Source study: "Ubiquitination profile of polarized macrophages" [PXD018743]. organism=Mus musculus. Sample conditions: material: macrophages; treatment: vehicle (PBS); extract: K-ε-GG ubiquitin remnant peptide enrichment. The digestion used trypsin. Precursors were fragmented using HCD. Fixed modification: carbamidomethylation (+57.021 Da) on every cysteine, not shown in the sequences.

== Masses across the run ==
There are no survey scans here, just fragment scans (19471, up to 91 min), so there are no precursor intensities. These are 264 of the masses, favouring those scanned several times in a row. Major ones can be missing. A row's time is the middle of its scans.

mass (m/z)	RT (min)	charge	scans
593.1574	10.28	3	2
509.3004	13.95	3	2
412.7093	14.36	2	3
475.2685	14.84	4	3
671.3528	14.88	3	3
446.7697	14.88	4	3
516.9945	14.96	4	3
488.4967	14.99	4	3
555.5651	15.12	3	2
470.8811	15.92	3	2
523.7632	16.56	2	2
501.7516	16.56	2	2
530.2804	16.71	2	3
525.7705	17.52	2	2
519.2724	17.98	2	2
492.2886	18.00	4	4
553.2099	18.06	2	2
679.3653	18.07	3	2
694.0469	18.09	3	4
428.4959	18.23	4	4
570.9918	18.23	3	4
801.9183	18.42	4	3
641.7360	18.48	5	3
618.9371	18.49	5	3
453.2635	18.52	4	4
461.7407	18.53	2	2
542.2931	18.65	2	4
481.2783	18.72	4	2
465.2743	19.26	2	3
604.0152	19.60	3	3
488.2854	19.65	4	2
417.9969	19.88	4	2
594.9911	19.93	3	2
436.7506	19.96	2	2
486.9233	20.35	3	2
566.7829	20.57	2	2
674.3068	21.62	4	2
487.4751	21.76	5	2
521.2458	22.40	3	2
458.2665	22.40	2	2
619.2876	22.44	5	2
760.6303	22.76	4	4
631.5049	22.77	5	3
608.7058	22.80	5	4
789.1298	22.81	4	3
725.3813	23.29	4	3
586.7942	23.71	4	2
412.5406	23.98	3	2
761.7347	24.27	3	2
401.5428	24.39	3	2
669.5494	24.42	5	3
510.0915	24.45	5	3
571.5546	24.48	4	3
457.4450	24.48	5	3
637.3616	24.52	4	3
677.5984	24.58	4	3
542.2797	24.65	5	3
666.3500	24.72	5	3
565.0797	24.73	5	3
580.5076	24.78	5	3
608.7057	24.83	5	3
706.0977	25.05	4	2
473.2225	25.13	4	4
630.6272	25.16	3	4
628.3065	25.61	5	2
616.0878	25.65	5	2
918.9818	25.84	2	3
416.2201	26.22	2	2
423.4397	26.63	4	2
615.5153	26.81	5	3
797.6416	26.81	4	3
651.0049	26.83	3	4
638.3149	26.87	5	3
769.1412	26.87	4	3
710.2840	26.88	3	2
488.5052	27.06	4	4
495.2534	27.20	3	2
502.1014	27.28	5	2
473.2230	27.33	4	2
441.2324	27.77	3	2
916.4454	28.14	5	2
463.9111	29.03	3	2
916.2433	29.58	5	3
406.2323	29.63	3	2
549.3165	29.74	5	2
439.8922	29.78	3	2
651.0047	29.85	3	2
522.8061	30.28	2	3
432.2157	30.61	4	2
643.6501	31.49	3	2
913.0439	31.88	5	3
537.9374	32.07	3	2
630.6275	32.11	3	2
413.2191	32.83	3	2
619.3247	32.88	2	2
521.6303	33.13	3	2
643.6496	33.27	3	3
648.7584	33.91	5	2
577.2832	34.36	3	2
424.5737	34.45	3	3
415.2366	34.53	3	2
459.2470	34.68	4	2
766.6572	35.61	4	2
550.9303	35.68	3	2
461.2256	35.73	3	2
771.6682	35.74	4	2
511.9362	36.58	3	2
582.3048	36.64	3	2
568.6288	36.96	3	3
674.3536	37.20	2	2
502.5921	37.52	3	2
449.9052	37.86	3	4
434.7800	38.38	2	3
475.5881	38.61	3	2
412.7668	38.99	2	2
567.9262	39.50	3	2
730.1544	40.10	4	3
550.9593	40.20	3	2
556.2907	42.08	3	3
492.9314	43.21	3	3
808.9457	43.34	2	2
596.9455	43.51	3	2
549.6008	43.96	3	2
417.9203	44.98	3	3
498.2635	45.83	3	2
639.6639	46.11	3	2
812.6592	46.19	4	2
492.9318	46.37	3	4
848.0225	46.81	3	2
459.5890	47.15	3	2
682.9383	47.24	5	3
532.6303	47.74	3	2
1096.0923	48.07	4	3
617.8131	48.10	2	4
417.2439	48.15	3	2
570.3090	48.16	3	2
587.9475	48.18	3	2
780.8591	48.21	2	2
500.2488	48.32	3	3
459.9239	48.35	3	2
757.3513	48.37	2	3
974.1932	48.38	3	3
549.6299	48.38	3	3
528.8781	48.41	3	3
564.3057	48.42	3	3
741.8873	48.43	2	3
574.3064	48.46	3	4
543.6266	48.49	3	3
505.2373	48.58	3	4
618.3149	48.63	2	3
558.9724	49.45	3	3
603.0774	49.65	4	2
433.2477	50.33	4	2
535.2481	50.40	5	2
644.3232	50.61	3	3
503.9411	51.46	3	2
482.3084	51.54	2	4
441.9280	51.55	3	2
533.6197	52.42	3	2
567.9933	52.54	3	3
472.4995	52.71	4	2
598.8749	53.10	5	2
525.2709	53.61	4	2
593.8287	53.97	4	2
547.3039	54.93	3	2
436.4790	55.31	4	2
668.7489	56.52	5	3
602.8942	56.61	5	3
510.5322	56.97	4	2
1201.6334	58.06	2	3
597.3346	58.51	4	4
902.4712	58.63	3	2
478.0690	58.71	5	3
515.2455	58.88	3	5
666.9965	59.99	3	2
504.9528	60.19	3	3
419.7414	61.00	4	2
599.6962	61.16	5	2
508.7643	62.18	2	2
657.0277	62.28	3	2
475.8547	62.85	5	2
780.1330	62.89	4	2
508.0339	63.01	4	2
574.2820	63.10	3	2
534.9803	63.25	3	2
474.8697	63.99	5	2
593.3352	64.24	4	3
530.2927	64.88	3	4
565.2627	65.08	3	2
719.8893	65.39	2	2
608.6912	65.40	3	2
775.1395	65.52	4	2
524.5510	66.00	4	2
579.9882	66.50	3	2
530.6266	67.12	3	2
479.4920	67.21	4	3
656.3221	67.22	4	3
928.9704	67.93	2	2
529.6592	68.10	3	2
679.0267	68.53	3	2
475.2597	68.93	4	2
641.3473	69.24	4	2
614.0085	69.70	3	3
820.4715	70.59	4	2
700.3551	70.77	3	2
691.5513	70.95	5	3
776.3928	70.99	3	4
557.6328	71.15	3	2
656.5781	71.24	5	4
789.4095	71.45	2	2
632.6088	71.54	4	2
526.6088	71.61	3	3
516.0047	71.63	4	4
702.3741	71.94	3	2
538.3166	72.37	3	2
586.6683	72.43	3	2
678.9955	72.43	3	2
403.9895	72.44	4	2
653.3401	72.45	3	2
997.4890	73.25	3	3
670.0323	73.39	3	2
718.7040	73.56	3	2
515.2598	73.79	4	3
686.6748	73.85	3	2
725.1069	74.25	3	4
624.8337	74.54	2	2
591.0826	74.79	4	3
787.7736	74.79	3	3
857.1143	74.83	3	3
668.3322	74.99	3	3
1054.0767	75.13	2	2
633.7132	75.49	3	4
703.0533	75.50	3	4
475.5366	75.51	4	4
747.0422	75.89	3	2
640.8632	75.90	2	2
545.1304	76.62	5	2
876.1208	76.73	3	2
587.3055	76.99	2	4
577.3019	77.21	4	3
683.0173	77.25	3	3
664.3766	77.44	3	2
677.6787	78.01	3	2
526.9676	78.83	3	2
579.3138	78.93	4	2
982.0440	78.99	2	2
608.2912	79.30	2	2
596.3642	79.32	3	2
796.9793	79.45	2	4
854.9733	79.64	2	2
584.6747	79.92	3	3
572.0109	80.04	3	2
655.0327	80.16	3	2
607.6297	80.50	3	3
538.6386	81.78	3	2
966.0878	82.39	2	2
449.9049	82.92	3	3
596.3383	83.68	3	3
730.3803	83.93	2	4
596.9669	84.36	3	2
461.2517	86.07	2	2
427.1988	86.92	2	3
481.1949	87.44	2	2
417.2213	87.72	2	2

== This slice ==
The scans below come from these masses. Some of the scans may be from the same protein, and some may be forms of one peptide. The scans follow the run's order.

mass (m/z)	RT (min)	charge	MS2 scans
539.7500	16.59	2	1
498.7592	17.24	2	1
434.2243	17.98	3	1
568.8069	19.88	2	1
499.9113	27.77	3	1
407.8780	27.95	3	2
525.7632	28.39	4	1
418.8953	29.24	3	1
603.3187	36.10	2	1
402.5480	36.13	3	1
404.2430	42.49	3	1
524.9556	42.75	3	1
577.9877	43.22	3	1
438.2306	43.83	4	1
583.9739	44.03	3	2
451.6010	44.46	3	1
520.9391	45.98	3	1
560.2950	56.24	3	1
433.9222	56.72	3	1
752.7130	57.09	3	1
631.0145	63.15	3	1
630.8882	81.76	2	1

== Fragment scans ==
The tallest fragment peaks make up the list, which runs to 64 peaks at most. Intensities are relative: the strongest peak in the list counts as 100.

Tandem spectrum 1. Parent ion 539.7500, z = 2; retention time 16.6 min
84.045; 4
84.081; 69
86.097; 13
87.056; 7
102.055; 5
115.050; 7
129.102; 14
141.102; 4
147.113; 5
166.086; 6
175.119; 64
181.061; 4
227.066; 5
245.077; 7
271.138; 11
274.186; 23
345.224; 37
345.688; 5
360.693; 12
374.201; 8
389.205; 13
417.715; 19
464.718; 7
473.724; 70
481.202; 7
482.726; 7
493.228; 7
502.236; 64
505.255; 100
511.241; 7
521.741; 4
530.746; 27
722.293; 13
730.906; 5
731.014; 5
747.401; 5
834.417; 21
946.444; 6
Fragment annotation:
- y1, 175.119
- y2, 274.186
- y3, 345.224
- y4, 505.255
- y5, 747.401
- y5++, 374.201
- y6, 834.417
- y6++, 417.715
- b2, 245.077
- b2-H2O, 227.066
- a1, 102.055
- parent-H2O++, 530.746
- immonium E-H2O, 84.045
Peptide call: EDSK[+114.0429]CAVR
Estimated confidence: confident, 99%
From: Queuosine 5'-phosphate N-glycosylase/hydrolase (QNG1, G3X8U3)

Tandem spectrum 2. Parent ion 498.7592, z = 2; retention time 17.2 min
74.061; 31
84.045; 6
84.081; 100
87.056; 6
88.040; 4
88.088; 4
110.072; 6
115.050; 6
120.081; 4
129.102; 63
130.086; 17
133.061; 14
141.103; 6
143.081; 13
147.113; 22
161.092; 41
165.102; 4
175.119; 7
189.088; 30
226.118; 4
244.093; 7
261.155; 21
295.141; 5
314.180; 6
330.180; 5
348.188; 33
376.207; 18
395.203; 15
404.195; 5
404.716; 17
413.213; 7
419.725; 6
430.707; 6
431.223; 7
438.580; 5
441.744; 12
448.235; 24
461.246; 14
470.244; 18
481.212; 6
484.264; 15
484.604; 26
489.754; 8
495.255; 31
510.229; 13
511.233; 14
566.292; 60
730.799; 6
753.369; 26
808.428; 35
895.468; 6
Fragment annotation:
- y1, 147.113
- y2, 261.155
- y3, 348.188
- y4, 495.255
- y5, 566.292
- y6, 808.428
- y6++, 404.716
- y7, 895.468
- y7++, 448.235
- b2, 189.088
- b3, 431.223
- y1-H2O, 129.102
- y1-NH3, 130.086
- y3-H2O, 330.180
- b3-H2O, 413.213
- a1, 74.061
- a2, 161.092
- parent-H2O++, 489.754
- internal K[+114.0429]A, 314.180
- immonium K-NH3, 84.081
- immonium N, 87.056
- immonium F, 120.081
Peptide call: TSK[+114.0429]AFSNK
Estimated confidence: confident, 99%
From: Exportin-T (Xpot, Q9CRT8)

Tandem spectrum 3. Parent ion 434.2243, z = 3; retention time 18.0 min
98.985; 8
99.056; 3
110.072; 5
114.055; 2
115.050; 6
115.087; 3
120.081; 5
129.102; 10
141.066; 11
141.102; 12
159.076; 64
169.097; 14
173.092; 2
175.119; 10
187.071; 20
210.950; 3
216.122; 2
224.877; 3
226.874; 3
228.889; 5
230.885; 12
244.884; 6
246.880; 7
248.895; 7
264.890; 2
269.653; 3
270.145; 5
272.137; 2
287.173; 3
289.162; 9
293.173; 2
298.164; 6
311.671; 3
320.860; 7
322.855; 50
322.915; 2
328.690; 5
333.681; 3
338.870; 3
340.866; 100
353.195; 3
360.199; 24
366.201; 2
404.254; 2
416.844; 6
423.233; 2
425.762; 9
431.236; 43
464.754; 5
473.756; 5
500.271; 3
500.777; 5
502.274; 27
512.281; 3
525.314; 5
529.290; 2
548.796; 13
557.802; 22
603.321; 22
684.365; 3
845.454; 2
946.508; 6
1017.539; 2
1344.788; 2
Fragment annotation:
- y1, 175.119
- y2, 289.162
- y3, 360.199
- y4, 431.236
- y4++, 216.122
- y5, 502.274
- y6, 603.321
- y7, 845.454
- y7++, 423.233
- y8, 946.508
- y8++, 473.756
- y9, 1017.539
- y10++, 557.802
- b2, 187.071
- y2-NH3, 272.137
- y8-H2O++, 464.754
- y9-H2O++, 500.271
- y10-H2O++, 548.796
- a2, 159.076
- internal AP-CO, 141.102
- internal AP, 169.097
- internal AT, 173.092
- internal PAT, 270.145
- internal PATK[+114.0429], 512.281
- internal PATK[+114.0429]TA, 684.365
Peptide call: DAPATK[+114.0429]TAAANR
Estimated confidence: confident, 99%
From: Coilin (Coil, Q5SU73)

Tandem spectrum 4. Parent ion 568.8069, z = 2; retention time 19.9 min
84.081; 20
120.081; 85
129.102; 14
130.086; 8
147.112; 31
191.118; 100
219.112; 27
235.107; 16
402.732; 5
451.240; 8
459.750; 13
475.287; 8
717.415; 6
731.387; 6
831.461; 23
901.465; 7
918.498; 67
Fragment annotation:
- y1, 147.112
- y4, 475.287
- y5, 717.415
- y6, 831.461
- y7, 918.498
- y7++, 459.750
- b2, 219.112
- y1-H2O, 129.102
- y1-NH3, 130.086
- y7-NH3, 901.465
- y7-NH3++, 451.240
- a2, 191.118
- internal FS, 235.107
- immonium K-NH3, 84.081
- immonium F, 120.081
Peptide call: AFSNK[+114.0429]QTVK
Estimated confidence: confident, 99%
From: Exportin-T (Xpot, Q9CRT8)

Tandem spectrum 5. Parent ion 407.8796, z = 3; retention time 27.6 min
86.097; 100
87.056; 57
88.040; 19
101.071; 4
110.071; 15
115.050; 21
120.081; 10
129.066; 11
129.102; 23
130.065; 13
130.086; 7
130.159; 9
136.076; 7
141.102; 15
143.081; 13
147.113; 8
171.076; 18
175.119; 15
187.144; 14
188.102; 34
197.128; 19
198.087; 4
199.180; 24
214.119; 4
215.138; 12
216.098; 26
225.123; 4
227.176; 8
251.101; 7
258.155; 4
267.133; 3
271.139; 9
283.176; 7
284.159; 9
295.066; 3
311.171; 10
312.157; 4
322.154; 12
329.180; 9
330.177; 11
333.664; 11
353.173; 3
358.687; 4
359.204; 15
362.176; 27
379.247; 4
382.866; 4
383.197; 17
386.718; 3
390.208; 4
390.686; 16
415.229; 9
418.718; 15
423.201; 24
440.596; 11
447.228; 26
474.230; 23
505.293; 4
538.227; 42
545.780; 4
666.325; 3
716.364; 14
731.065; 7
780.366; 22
Fragment annotation:
- y1, 175.119
- y2, 322.154
- y3, 423.201
- y4, 538.227
- y5, 780.366
- y5++, 390.686
- y6++, 447.228
- b2, 216.098
- b3, 329.180
- y2-CH4SO, 258.155
- y3-CH4SO, 359.204
- y4-CH4SO, 474.230
- y5-CH4SO, 716.364
- y5-CH4SO++, 358.687
- y6-CH4SO++, 415.229
- y8-NH3++, 545.780
- b2-H2O, 198.087
- b3-H2O, 311.171
- b3-NH3, 312.157
- a1, 87.056
- a2, 188.102
- internal TL-CO, 187.144
- internal TL-H2O, 197.128
- internal LI-CO, 199.180
- internal TL, 215.138
- internal LI, 227.176
- immonium L/I, 86.097
- immonium D, 88.040
Peptide call: NTLIK[+114.0429]DTM[+15.9949]R
Estimated confidence: confident, 99%
From: Exportin-T (Xpot, Q9CRT8)

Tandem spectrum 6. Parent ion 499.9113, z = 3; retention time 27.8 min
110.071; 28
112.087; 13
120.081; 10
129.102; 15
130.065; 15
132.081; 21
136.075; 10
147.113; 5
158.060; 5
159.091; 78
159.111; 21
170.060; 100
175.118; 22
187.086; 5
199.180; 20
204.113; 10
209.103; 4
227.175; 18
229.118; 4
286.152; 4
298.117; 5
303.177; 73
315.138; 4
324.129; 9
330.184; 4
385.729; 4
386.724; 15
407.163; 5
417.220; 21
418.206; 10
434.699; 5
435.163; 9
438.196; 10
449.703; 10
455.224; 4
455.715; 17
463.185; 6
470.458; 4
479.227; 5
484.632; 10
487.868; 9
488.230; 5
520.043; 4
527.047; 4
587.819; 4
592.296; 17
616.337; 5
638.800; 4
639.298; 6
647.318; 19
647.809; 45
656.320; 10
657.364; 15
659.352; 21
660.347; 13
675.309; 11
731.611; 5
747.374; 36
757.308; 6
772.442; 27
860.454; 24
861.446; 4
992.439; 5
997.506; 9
Fragment annotation:
- y1, 175.118
- y2, 303.177
- y3, 418.206
- y4, 660.347
- y5, 747.374
- y6, 860.454
- y7, 997.506
- y9++, 592.296
- y10++, 656.320
- y2-NH3, 286.152
- y10-H2O++, 647.318
- y10-NH3++, 647.809
- b2-NH3, 298.117
- internal AH, 209.103
- internal DAH, 324.129
- immonium H, 110.071
- immonium R-NH3, 112.087
- immonium W, 159.091
Peptide call: WQDAHLSK[+114.0429]DQR
Estimated confidence: confident, 99%
From: DNA-directed RNA polymerase I subunit RPA1 (Polr1a, O35134)

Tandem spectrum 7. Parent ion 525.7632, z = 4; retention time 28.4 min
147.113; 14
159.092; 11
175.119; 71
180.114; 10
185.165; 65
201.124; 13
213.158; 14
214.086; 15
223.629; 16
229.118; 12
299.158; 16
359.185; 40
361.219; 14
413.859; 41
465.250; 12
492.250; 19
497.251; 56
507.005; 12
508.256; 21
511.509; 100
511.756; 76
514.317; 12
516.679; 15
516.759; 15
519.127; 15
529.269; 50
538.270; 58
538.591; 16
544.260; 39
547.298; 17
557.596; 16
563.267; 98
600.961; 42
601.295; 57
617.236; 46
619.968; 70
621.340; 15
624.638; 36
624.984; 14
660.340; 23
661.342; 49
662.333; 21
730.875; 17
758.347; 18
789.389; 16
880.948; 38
Fragment annotation: no ion series assigned
Peptide call: unidentified

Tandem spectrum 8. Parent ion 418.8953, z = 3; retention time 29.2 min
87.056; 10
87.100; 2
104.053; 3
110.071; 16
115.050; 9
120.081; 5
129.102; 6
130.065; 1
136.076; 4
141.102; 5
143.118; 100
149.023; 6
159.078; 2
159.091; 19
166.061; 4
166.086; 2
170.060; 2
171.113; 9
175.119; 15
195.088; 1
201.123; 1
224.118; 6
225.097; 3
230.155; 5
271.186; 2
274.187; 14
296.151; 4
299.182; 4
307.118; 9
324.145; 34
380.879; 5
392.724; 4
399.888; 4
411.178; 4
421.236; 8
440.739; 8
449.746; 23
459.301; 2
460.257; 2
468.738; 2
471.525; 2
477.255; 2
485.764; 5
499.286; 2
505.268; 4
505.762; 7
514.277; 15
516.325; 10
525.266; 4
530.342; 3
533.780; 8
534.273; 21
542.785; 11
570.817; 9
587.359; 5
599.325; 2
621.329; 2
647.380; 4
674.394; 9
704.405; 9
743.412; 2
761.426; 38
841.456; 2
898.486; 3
Fragment annotation:
- y1, 175.119
- y2, 274.187
- y3, 516.325
- y4, 587.359
- y5, 674.394
- y6, 761.426
- y7, 898.486
- y7++, 449.746
- y8++, 542.785
- y9++, 599.325
- y9+++, 399.888
- b2, 171.113
- y6-H2O, 743.412
- y7-H2O++, 440.739
- y8-H2O++, 533.780
- y8-NH3++, 534.273
- a2, 143.118
- internal HS, 225.097
- internal WH-CO, 296.151
- internal WH, 324.145
- internal WHS, 411.178
- immonium H, 110.071
- immonium W, 159.091
Peptide call: GLWHSSAK[+114.0429]VR
Estimated confidence: confident, 99%
From: Exportin-T (Xpot, Q9CRT8)

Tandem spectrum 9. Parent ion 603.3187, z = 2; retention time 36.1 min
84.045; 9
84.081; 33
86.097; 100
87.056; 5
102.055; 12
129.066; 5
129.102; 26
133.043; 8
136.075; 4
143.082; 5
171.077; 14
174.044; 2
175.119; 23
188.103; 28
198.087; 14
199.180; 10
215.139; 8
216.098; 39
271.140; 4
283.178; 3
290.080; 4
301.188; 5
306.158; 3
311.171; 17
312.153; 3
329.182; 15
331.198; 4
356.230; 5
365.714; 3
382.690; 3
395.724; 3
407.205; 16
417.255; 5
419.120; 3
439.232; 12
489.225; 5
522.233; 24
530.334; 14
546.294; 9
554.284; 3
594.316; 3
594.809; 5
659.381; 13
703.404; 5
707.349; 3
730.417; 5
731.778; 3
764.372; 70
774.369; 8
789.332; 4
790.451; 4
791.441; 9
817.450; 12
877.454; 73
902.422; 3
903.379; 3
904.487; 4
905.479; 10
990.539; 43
Against scan 5, the neutral mass is about 15.99 Da lighter. Recurring here: that scan's b2, b3 and y1. Shifted by that mass, divided by the ion's charge: scan 5's y2 to 306.158, y3 to 407.205, y4 to 522.233, y5 to 764.372, y5++ to 382.690.
Fragment annotation:
- y1, 175.119
- y2, 306.158
- y3, 407.205
- y4, 522.233
- y5, 764.372
- y5++, 382.690
- y6, 877.454
- y6++, 439.232
- y7, 990.539
- y8++, 546.294
- b2, 216.098
- b3, 329.182
- b2-H2O, 198.087
- b3-H2O, 311.171
- b3-NH3, 312.153
- a1, 87.056
- a2, 188.103
- a3, 301.188
- parent-H2O++, 594.316
- parent-NH3++, 594.809
- internal TL, 215.139
- internal IK[+114.0429], 356.230
- immonium L/I, 86.097
Peptide call: NTLIK[+114.0429]DTMR
Estimated confidence: confident, 99%
From: Exportin-T (Xpot, Q9CRT8)

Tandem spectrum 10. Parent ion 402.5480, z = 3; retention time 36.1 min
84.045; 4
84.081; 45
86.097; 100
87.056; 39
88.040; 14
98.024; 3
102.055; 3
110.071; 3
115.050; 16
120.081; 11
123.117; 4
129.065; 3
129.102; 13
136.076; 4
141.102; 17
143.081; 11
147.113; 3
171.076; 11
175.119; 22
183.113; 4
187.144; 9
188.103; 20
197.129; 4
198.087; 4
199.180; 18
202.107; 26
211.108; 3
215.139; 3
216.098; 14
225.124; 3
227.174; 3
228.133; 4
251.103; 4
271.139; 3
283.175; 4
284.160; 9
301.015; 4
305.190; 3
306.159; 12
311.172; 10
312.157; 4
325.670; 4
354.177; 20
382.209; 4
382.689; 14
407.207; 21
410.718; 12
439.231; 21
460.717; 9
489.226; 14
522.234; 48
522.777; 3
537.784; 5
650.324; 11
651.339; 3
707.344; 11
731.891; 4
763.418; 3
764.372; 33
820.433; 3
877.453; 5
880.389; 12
Same neutral mass as scan 9, in a different charge state and at about the same time. Shared peaks include scan 9's y1, y2, y3, y4, y5, y5++, y6 and y6++.
Fragment annotation:
- y1, 175.119
- y2, 306.159
- y3, 407.207
- y4, 522.234
- y5, 764.372
- y5++, 382.689
- y6, 877.453
- y6++, 439.231
- b2, 216.098
- y8-NH3++, 537.784
- b2-H2O, 198.087
- b3-H2O, 311.172
- b3-NH3, 312.157
- a1, 87.056
- a2, 188.103
- internal TL-CO, 187.144
- internal TL-H2O, 197.129
- internal LI-CO, 199.180
- internal TL, 215.139
- internal LI, 227.174
- immonium L/I, 86.097
- immonium D, 88.040
Peptide call: NTLIK[+114.0429]DTMR
Estimated confidence: confident, 99%
From: Exportin-T (Xpot, Q9CRT8)

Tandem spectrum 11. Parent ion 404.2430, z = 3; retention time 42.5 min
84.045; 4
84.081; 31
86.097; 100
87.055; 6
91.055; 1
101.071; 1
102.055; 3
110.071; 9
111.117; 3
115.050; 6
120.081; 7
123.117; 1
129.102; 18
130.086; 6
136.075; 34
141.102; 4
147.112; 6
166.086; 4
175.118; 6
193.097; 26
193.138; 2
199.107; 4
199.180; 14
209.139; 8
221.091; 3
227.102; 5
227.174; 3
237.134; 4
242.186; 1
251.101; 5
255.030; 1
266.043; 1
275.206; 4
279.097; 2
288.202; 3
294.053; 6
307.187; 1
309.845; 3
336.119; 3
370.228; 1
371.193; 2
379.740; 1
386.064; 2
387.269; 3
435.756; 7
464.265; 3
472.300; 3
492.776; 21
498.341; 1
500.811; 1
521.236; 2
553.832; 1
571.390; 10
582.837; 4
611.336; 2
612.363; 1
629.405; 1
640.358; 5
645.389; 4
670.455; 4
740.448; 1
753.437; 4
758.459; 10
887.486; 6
Fragment annotation:
- y1, 175.118
- y2, 288.202
- y3, 387.269
- y4, 629.405
- y6, 887.486
- y7++, 492.776
- b2, 227.174
- a2, 199.180
- immonium E-H2O, 84.045
- immonium L/I, 86.097
- immonium E, 102.055
Peptide call: ILPEEK[+114.0429]VLR
Estimated confidence: confident, 99%
From: DNA-directed RNA polymerase I subunit RPA1 (Polr1a, O35134)

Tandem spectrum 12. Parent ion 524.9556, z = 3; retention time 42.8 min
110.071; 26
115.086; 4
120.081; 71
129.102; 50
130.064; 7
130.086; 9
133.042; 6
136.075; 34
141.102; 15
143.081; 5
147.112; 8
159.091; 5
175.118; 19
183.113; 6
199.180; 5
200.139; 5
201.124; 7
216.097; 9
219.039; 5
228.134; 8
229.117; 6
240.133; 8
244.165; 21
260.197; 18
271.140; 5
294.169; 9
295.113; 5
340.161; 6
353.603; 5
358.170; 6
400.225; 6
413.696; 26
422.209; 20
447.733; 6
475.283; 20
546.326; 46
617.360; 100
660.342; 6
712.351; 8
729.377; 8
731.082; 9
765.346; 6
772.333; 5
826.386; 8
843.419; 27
Fragment annotation:
- y1, 147.112
- y2, 260.197
- y4, 475.283
- y5, 546.326
- y6, 617.360
- b5, 729.377
- b6, 843.419
- b6++, 422.209
- y1-H2O, 129.102
- y1-NH3, 130.086
- b5-NH3, 712.351
- b6-NH3, 826.386
- b6-NH3++, 413.696
- internal AA-CO, 115.086
- internal AA, 143.081
- internal LN-CO, 200.139
- internal SQ, 216.097
- internal LN, 228.134
- internal AASQ, 358.170
- immonium C(cam), 133.042
Peptide call: VK[+114.0429]CLNNLAASQLK
Estimated confidence: confident, 99%
From: Peptidyl-prolyl cis-trans isomerase FKBP8 (Fkbp8, O35465)

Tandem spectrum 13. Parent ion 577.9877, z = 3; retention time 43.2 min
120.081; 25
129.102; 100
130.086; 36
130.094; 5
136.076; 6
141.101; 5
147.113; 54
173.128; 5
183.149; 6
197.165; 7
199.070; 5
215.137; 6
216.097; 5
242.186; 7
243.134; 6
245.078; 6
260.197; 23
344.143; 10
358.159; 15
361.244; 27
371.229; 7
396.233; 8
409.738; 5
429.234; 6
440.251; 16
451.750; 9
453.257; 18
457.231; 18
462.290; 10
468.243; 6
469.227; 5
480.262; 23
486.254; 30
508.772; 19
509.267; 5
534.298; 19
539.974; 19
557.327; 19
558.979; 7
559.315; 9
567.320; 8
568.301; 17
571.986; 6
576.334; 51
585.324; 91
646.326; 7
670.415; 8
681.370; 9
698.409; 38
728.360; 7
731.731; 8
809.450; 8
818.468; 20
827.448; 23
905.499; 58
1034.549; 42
Fragment annotation:
- y1, 147.113
- y2, 260.197
- y3, 361.244
- y4, 462.290
- y5, 576.334
- y6, 818.468
- y6++, 409.738
- y7, 905.499
- y7++, 453.257
- y8, 1034.549
- y11++, 681.370
- b2, 242.186
- b3, 371.229
- b4, 486.254
- b5, 585.324
- b6, 698.409
- b7, 827.448
- y1-H2O, 129.102
- y1-NH3, 130.086
- y8-H2O++, 508.772
- y8-NH3++, 509.267
- b4-H2O, 468.243
- b4-NH3, 469.227
- b5-NH3, 568.301
- a5, 557.327
- a6, 670.415
- parent-H2O+++, 571.986
- internal TI, 215.137
- internal NT, 216.097
- internal LE, 243.134
- internal ED, 245.078
- internal EDV, 344.143
- internal LED, 358.159
- internal VLES, 429.234
- internal LEDV, 457.231
Peptide call: KLEDVLESK[+114.0429]NTTIK
Estimated confidence: confident, 99%
From: Dynein regulatory complex subunit 4 (Gas8, Q60779)

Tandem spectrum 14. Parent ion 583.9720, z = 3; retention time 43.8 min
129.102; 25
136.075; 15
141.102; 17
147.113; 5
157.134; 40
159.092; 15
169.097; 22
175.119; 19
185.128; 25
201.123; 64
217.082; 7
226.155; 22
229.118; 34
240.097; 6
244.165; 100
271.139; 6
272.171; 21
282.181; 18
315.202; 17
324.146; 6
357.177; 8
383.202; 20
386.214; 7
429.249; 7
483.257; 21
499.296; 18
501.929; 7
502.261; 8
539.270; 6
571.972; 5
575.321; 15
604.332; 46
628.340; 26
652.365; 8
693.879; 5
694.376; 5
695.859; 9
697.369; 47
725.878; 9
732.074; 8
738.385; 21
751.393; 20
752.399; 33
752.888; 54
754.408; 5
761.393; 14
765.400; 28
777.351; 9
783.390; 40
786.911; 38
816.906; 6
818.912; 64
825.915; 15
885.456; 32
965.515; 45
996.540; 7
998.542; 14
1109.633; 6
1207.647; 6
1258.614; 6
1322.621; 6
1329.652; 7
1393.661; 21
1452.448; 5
Fragment annotation:
- y1, 175.119
- y2, 272.171
- y3, 386.214
- y4, 499.296
- y5, 628.340
- y6, 765.400
- y6++, 383.202
- y8, 965.515
- y8++, 483.257
- y9, 1207.647
- y9++, 604.332
- y10++, 697.369
- y11++, 761.393
- y12++, 825.915
- b2, 229.118
- b3, 357.177
- y11-H2O++, 752.399
- y11-NH3++, 752.888
- y12-H2O++, 816.906
- a2, 201.123
- immonium W, 159.092
Peptide call: VEQWK[+114.0429]SLHELNPR
Estimated confidence: confident, 99%
From: Queuosine 5'-phosphate N-glycosylase/hydrolase (QNG1, G3X8U3)

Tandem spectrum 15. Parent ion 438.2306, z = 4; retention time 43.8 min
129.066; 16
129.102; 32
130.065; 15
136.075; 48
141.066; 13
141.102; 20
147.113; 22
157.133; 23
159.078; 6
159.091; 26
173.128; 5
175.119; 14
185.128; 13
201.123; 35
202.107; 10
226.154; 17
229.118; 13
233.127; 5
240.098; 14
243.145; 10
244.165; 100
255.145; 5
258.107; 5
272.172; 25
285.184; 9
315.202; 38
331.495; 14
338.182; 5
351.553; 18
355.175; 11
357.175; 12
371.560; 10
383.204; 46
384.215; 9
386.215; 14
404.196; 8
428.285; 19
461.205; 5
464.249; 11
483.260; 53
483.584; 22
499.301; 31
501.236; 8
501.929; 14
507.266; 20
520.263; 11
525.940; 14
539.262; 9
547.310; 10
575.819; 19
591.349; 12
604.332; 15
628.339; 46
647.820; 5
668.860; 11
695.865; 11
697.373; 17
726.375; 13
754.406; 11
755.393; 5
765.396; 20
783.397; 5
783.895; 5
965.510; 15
Same neutral mass as scan 14, in a different charge state and at about the same time. Recurring here: scan 14's y4, y5, y6, y6++, y8, y8++, y9++ and y10++.
Fragment annotation:
- y1, 175.119
- y2, 272.172
- y3, 386.215
- y4, 499.301
- y5, 628.339
- y6, 765.396
- y6++, 383.204
- y8, 965.510
- y8++, 483.260
- y9++, 604.332
- y10++, 697.373
- b2, 229.118
- b3, 357.175
- b12+++, 525.940
- y2-NH3, 255.145
- a2, 201.123
- internal SLH, 338.182
- immonium W, 159.091
Peptide call: VEQWK[+114.0429]SLHELNPR
Estimated confidence: confident, 99%
From: Queuosine 5'-phosphate N-glycosylase/hydrolase (QNG1, G3X8U3)

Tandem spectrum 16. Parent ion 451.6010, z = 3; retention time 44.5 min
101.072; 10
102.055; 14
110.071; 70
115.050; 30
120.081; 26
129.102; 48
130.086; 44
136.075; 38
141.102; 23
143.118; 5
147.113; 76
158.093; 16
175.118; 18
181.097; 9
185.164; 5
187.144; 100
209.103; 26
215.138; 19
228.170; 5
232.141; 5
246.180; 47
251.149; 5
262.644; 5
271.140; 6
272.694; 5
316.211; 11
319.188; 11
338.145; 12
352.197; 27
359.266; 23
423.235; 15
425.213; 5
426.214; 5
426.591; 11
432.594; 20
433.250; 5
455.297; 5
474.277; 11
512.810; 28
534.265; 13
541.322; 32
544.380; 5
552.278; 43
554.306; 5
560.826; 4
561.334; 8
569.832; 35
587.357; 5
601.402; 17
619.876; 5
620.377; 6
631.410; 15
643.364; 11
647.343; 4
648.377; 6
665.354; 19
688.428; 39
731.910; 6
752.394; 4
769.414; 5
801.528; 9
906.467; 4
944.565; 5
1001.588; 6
Fragment annotation:
- y1, 147.113
- y2, 246.180
- y3, 359.266
- y4, 601.402
- y5, 688.428
- y6, 801.528
- y8, 1001.588
- y9++, 569.832
- b2, 215.138
- b3, 352.197
- b4, 423.235
- b5, 552.278
- b6, 665.354
- b7, 752.394
- b9++, 554.306
- y1-H2O, 129.102
- y1-NH3, 130.086
- y2-H2O, 228.170
- y9-H2O++, 560.826
- b5-H2O, 534.265
- b6-H2O, 647.343
- a2, 187.144
- internal HA, 209.103
- internal IH, 251.149
- internal HAE, 338.145
- internal K[+114.0429]LV, 455.297
- immonium E, 102.055
- immonium H, 110.071
Peptide call: TIHAELSK[+114.0429]LVK
Estimated confidence: confident, 99%
From: Peptidyl-prolyl cis-trans isomerase FKBP8 (Fkbp8, O35465)

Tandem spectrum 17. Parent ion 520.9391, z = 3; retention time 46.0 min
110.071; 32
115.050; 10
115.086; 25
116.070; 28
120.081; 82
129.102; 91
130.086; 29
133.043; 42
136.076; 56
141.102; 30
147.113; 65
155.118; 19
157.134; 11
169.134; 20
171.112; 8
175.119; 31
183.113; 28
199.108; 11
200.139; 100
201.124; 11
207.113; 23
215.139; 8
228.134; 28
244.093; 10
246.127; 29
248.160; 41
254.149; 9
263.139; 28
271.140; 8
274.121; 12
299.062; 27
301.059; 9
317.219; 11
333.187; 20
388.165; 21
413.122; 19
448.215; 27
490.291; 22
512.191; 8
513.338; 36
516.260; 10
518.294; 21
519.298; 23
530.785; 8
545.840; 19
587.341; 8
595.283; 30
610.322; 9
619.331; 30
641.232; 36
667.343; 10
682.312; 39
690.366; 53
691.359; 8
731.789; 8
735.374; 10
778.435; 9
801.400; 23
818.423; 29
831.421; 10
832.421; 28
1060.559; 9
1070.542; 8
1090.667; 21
Fragment annotation:
- y1, 147.113
- y2, 248.160
- y4, 490.291
- y5, 619.331
- y6, 690.366
- y7, 818.423
- y8, 1060.559
- y8++, 530.785
- y10++, 667.343
- b2, 228.134
- b3, 388.165
- y1-H2O, 129.102
- y1-NH3, 130.086
- y2-NH3++, 116.070
- y7-NH3, 801.400
- a2, 200.139
- internal CLK[+114.0429], 516.260
- immonium C(cam), 133.043
Peptide call: NLCLK[+114.0429]QAEEITK
Estimated confidence: confident, 99%
From: Dynein regulatory complex subunit 4 (Gas8, Q60779)

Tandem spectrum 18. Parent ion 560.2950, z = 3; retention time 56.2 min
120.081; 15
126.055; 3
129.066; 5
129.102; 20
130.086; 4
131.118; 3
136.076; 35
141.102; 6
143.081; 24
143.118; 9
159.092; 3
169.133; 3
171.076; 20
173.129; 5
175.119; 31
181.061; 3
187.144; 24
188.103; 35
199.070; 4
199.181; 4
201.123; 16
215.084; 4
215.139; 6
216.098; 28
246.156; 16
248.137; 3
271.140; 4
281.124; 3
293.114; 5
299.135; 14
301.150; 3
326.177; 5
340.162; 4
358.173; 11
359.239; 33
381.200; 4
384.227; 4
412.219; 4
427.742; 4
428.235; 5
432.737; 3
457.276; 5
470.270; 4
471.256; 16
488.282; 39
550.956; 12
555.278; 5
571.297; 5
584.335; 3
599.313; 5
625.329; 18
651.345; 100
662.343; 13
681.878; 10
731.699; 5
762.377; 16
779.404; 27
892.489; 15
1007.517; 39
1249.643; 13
Fragment annotation:
- y1, 175.119
- y2, 246.156
- y3, 359.239
- y4, 488.282
- y5, 651.345
- y5++, 326.177
- y6, 779.404
- y7, 892.489
- y8, 1007.517
- y9, 1249.643
- y9++, 625.329
- y10++, 681.878
- b2, 216.098
- y4-H2O, 470.270
- y4-NH3, 471.256
- y6-NH3, 762.377
- y6-H2O++, 381.200
- b2-NH3, 199.070
- b3-H2O, 299.135
- b4-H2O, 412.219
- a2, 188.103
- internal TI-CO, 187.144
- internal TI, 215.139
- internal YE, 293.114
- internal K[+114.0429]D, 358.173
- internal TIK[+114.0429], 457.276
- internal K[+114.0429]DLQ, 599.313
- immonium Y, 136.076
Peptide call: NTTIK[+114.0429]DLQYELAR
Estimated confidence: confident, 99%
From: Dynein regulatory complex subunit 4 (Gas8, Q60779)

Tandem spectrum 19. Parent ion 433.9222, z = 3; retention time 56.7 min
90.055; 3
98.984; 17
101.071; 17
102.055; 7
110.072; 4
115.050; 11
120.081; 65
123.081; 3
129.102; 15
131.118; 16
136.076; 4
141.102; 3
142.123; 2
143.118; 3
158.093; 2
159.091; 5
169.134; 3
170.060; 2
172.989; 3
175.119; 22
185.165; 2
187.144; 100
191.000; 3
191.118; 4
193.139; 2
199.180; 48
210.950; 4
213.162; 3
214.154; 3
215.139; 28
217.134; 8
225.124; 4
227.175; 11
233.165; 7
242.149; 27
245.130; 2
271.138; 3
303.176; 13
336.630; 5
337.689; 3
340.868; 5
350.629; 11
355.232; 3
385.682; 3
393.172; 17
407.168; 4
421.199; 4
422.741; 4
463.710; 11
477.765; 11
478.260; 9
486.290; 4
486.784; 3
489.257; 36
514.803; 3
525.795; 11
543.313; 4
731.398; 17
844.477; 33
Fragment annotation:
- y1, 175.119
- y2, 303.176
- y3, 489.257
- y3++, 245.130
- y4, 731.398
- y5, 844.477
- y5++, 422.741
- y7++, 543.313
- b2, 215.139
- y1-NH3, 158.093
- y6-NH3++, 478.260
- a2, 187.144
- internal LL-CO, 199.180
- internal LQ-CO, 214.154
- internal LL, 227.175
- internal LQ, 242.149
- internal LLQ, 355.232
- immonium Q, 101.071
- immonium W, 159.091
Peptide call: TLLQLK[+114.0429]WQR
Estimated confidence: confident, 99%
From: DNA-directed RNA polymerase I subunit RPA1 (Polr1a, O35134)

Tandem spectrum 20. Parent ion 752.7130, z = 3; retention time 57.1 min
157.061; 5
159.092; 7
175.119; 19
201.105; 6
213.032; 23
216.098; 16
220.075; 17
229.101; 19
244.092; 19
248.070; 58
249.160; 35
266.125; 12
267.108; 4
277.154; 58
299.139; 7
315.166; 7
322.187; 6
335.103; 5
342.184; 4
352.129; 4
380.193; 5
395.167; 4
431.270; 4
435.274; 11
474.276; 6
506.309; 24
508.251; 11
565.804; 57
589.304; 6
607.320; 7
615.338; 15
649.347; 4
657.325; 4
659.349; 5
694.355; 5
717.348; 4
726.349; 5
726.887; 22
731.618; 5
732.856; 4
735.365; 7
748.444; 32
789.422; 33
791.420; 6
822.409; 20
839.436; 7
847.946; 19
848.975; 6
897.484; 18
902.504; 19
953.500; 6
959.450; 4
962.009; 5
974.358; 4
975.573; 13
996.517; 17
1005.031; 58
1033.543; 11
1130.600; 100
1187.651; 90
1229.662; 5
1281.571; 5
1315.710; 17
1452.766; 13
Fragment annotation:
- y1, 175.119
- y2, 322.187
- y3, 435.274
- y4, 506.309
- y5, 748.444
- y6++, 431.270
- y7, 975.573
- y9, 1187.651
- y10, 1315.710
- y11, 1452.766
- y11++, 726.887
- y12++, 791.420
- y13++, 847.946
- y14++, 897.484
- y16++, 1005.031
- b2, 248.070
- b3, 335.103
- y10-H2O++, 649.347
- y13-NH3++, 839.436
- y16-NH3++, 996.517
- b16-NH3++, 959.450
- a2, 220.075
- internal SQ, 216.098
- internal HQ, 266.125
- internal EH, 267.108
- internal SQV, 315.166
- internal LEH, 380.193
- internal EHQ, 395.167
- internal LEHQ, 508.251
Peptide call: SCSQVLEHQPDNIK[+114.0429]ALFR
Estimated confidence: confident, 99%
From: Peptidyl-prolyl cis-trans isomerase FKBP8 (Fkbp8, O35465)

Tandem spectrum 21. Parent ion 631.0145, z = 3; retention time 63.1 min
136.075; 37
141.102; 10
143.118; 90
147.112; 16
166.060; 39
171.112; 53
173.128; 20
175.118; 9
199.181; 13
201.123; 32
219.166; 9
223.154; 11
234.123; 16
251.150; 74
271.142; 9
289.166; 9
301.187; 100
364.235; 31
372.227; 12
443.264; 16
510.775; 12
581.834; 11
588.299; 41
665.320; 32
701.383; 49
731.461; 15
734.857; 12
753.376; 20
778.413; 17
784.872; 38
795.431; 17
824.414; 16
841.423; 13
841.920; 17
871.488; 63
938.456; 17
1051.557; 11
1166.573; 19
Fragment annotation:
- y1, 147.112
- y3, 301.187
- y4, 372.227
- y6, 588.299
- y7, 701.383
- y9, 871.488
- b2, 251.150
- b3, 364.235
- b6, 665.320
- b7, 778.413
- b8++, 510.775
- a2, 223.154
- internal LG-CO, 143.118
- internal LG, 171.112
- internal LS-CO, 173.128
- internal LS, 201.123
Peptide call: IHLGEDLK[+114.0429]GILSEAPGK
Estimated confidence: confident, 99%
From: Mitochondrial ubiquitin ligase activator of NFKB 1 (Mul1, Q8VCM5)

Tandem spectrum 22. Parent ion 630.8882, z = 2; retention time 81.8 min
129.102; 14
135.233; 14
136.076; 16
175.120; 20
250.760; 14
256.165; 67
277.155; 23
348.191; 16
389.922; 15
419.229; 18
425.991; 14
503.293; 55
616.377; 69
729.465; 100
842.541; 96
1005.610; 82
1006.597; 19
Fragment annotation:
- y1, 175.120
- y4, 503.293
- y5, 616.377
- y6, 729.465
- y7, 842.541
- y8, 1005.610
- b3, 256.165
- b4, 419.229
- internal IY, 277.155
- internal AIY, 348.191
- immonium Y, 136.076
Peptide call: AAIYLLISQLR
Estimated confidence: confident, 99%
From: DNA-directed RNA polymerase I subunit RPA1 (Polr1a, O35134)

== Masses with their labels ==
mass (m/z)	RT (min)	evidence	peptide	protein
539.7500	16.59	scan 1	EDSK[+114.0429]CAVR	QNG1
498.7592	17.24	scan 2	TSK[+114.0429]AFSNK	Xpot
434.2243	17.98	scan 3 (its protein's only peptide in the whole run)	DAPATK[+114.0429]TAAANR	Coil (rests on one peptide)
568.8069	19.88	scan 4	AFSNK[+114.0429]QTVK	Xpot
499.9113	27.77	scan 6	WQDAHLSK[+114.0429]DQR	Polr1a
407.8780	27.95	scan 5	NTLIK[+114.0429]DTM[+15.9949]R	Xpot
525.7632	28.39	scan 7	not assigned	-
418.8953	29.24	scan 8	GLWHSSAK[+114.0429]VR	Xpot
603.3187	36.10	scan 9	NTLIK[+114.0429]DTMR	Xpot
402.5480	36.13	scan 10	NTLIK[+114.0429]DTMR	Xpot
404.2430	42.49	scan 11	ILPEEK[+114.0429]VLR	Polr1a
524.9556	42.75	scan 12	VK[+114.0429]CLNNLAASQLK	Fkbp8
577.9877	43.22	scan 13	KLEDVLESK[+114.0429]NTTIK	Gas8
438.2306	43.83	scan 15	VEQWK[+114.0429]SLHELNPR	QNG1
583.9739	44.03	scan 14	VEQWK[+114.0429]SLHELNPR	QNG1
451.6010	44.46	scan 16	TIHAELSK[+114.0429]LVK	Fkbp8
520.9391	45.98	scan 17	NLCLK[+114.0429]QAEEITK	Gas8
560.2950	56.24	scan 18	NTTIK[+114.0429]DLQYELAR	Gas8
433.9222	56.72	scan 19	TLLQLK[+114.0429]WQR	Polr1a
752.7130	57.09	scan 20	SCSQVLEHQPDNIK[+114.0429]ALFR	Fkbp8
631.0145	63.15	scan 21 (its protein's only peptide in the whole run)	IHLGEDLK[+114.0429]GILSEAPGK	Mul1 (rests on one peptide)
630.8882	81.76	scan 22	AAIYLLISQLR	Polr1a

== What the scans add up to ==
- Scans 1, 14 and 15: 2 peptides of Queuosine 5'-phosphate N-glycosylase/hydrolase (QNG1, G3X8U3). These scans cover residues 44-56 and 81-88 of its 338 residues.
- Scans 2, 4, 5, 8, 9 and 10: 4 peptides of Exportin-T (Xpot, Q9CRT8). These scans cover residues 169-177, 533-542 and 662-673 of its 963 residues.
- Scans 6, 11, 19 and 22: 4 peptides of DNA-directed RNA polymerase I subunit RPA1 (Polr1a, O35134). These scans cover residues 115-125, 575-583, 853-863 and 1201-1209 of its 1717 residues.
- Scans 12, 16 and 20: 3 peptides of Peptidyl-prolyl cis-trans isomerase FKBP8 (Fkbp8, O35465). These scans cover residues 262-274, 284-301 and 331-341 of its 402 residues.
- Scans 13, 17 and 18: 3 peptides of Dynein regulatory complex subunit 4 (Gas8, Q60779). These scans cover residues 162-173 and 405-426 of its 478 residues.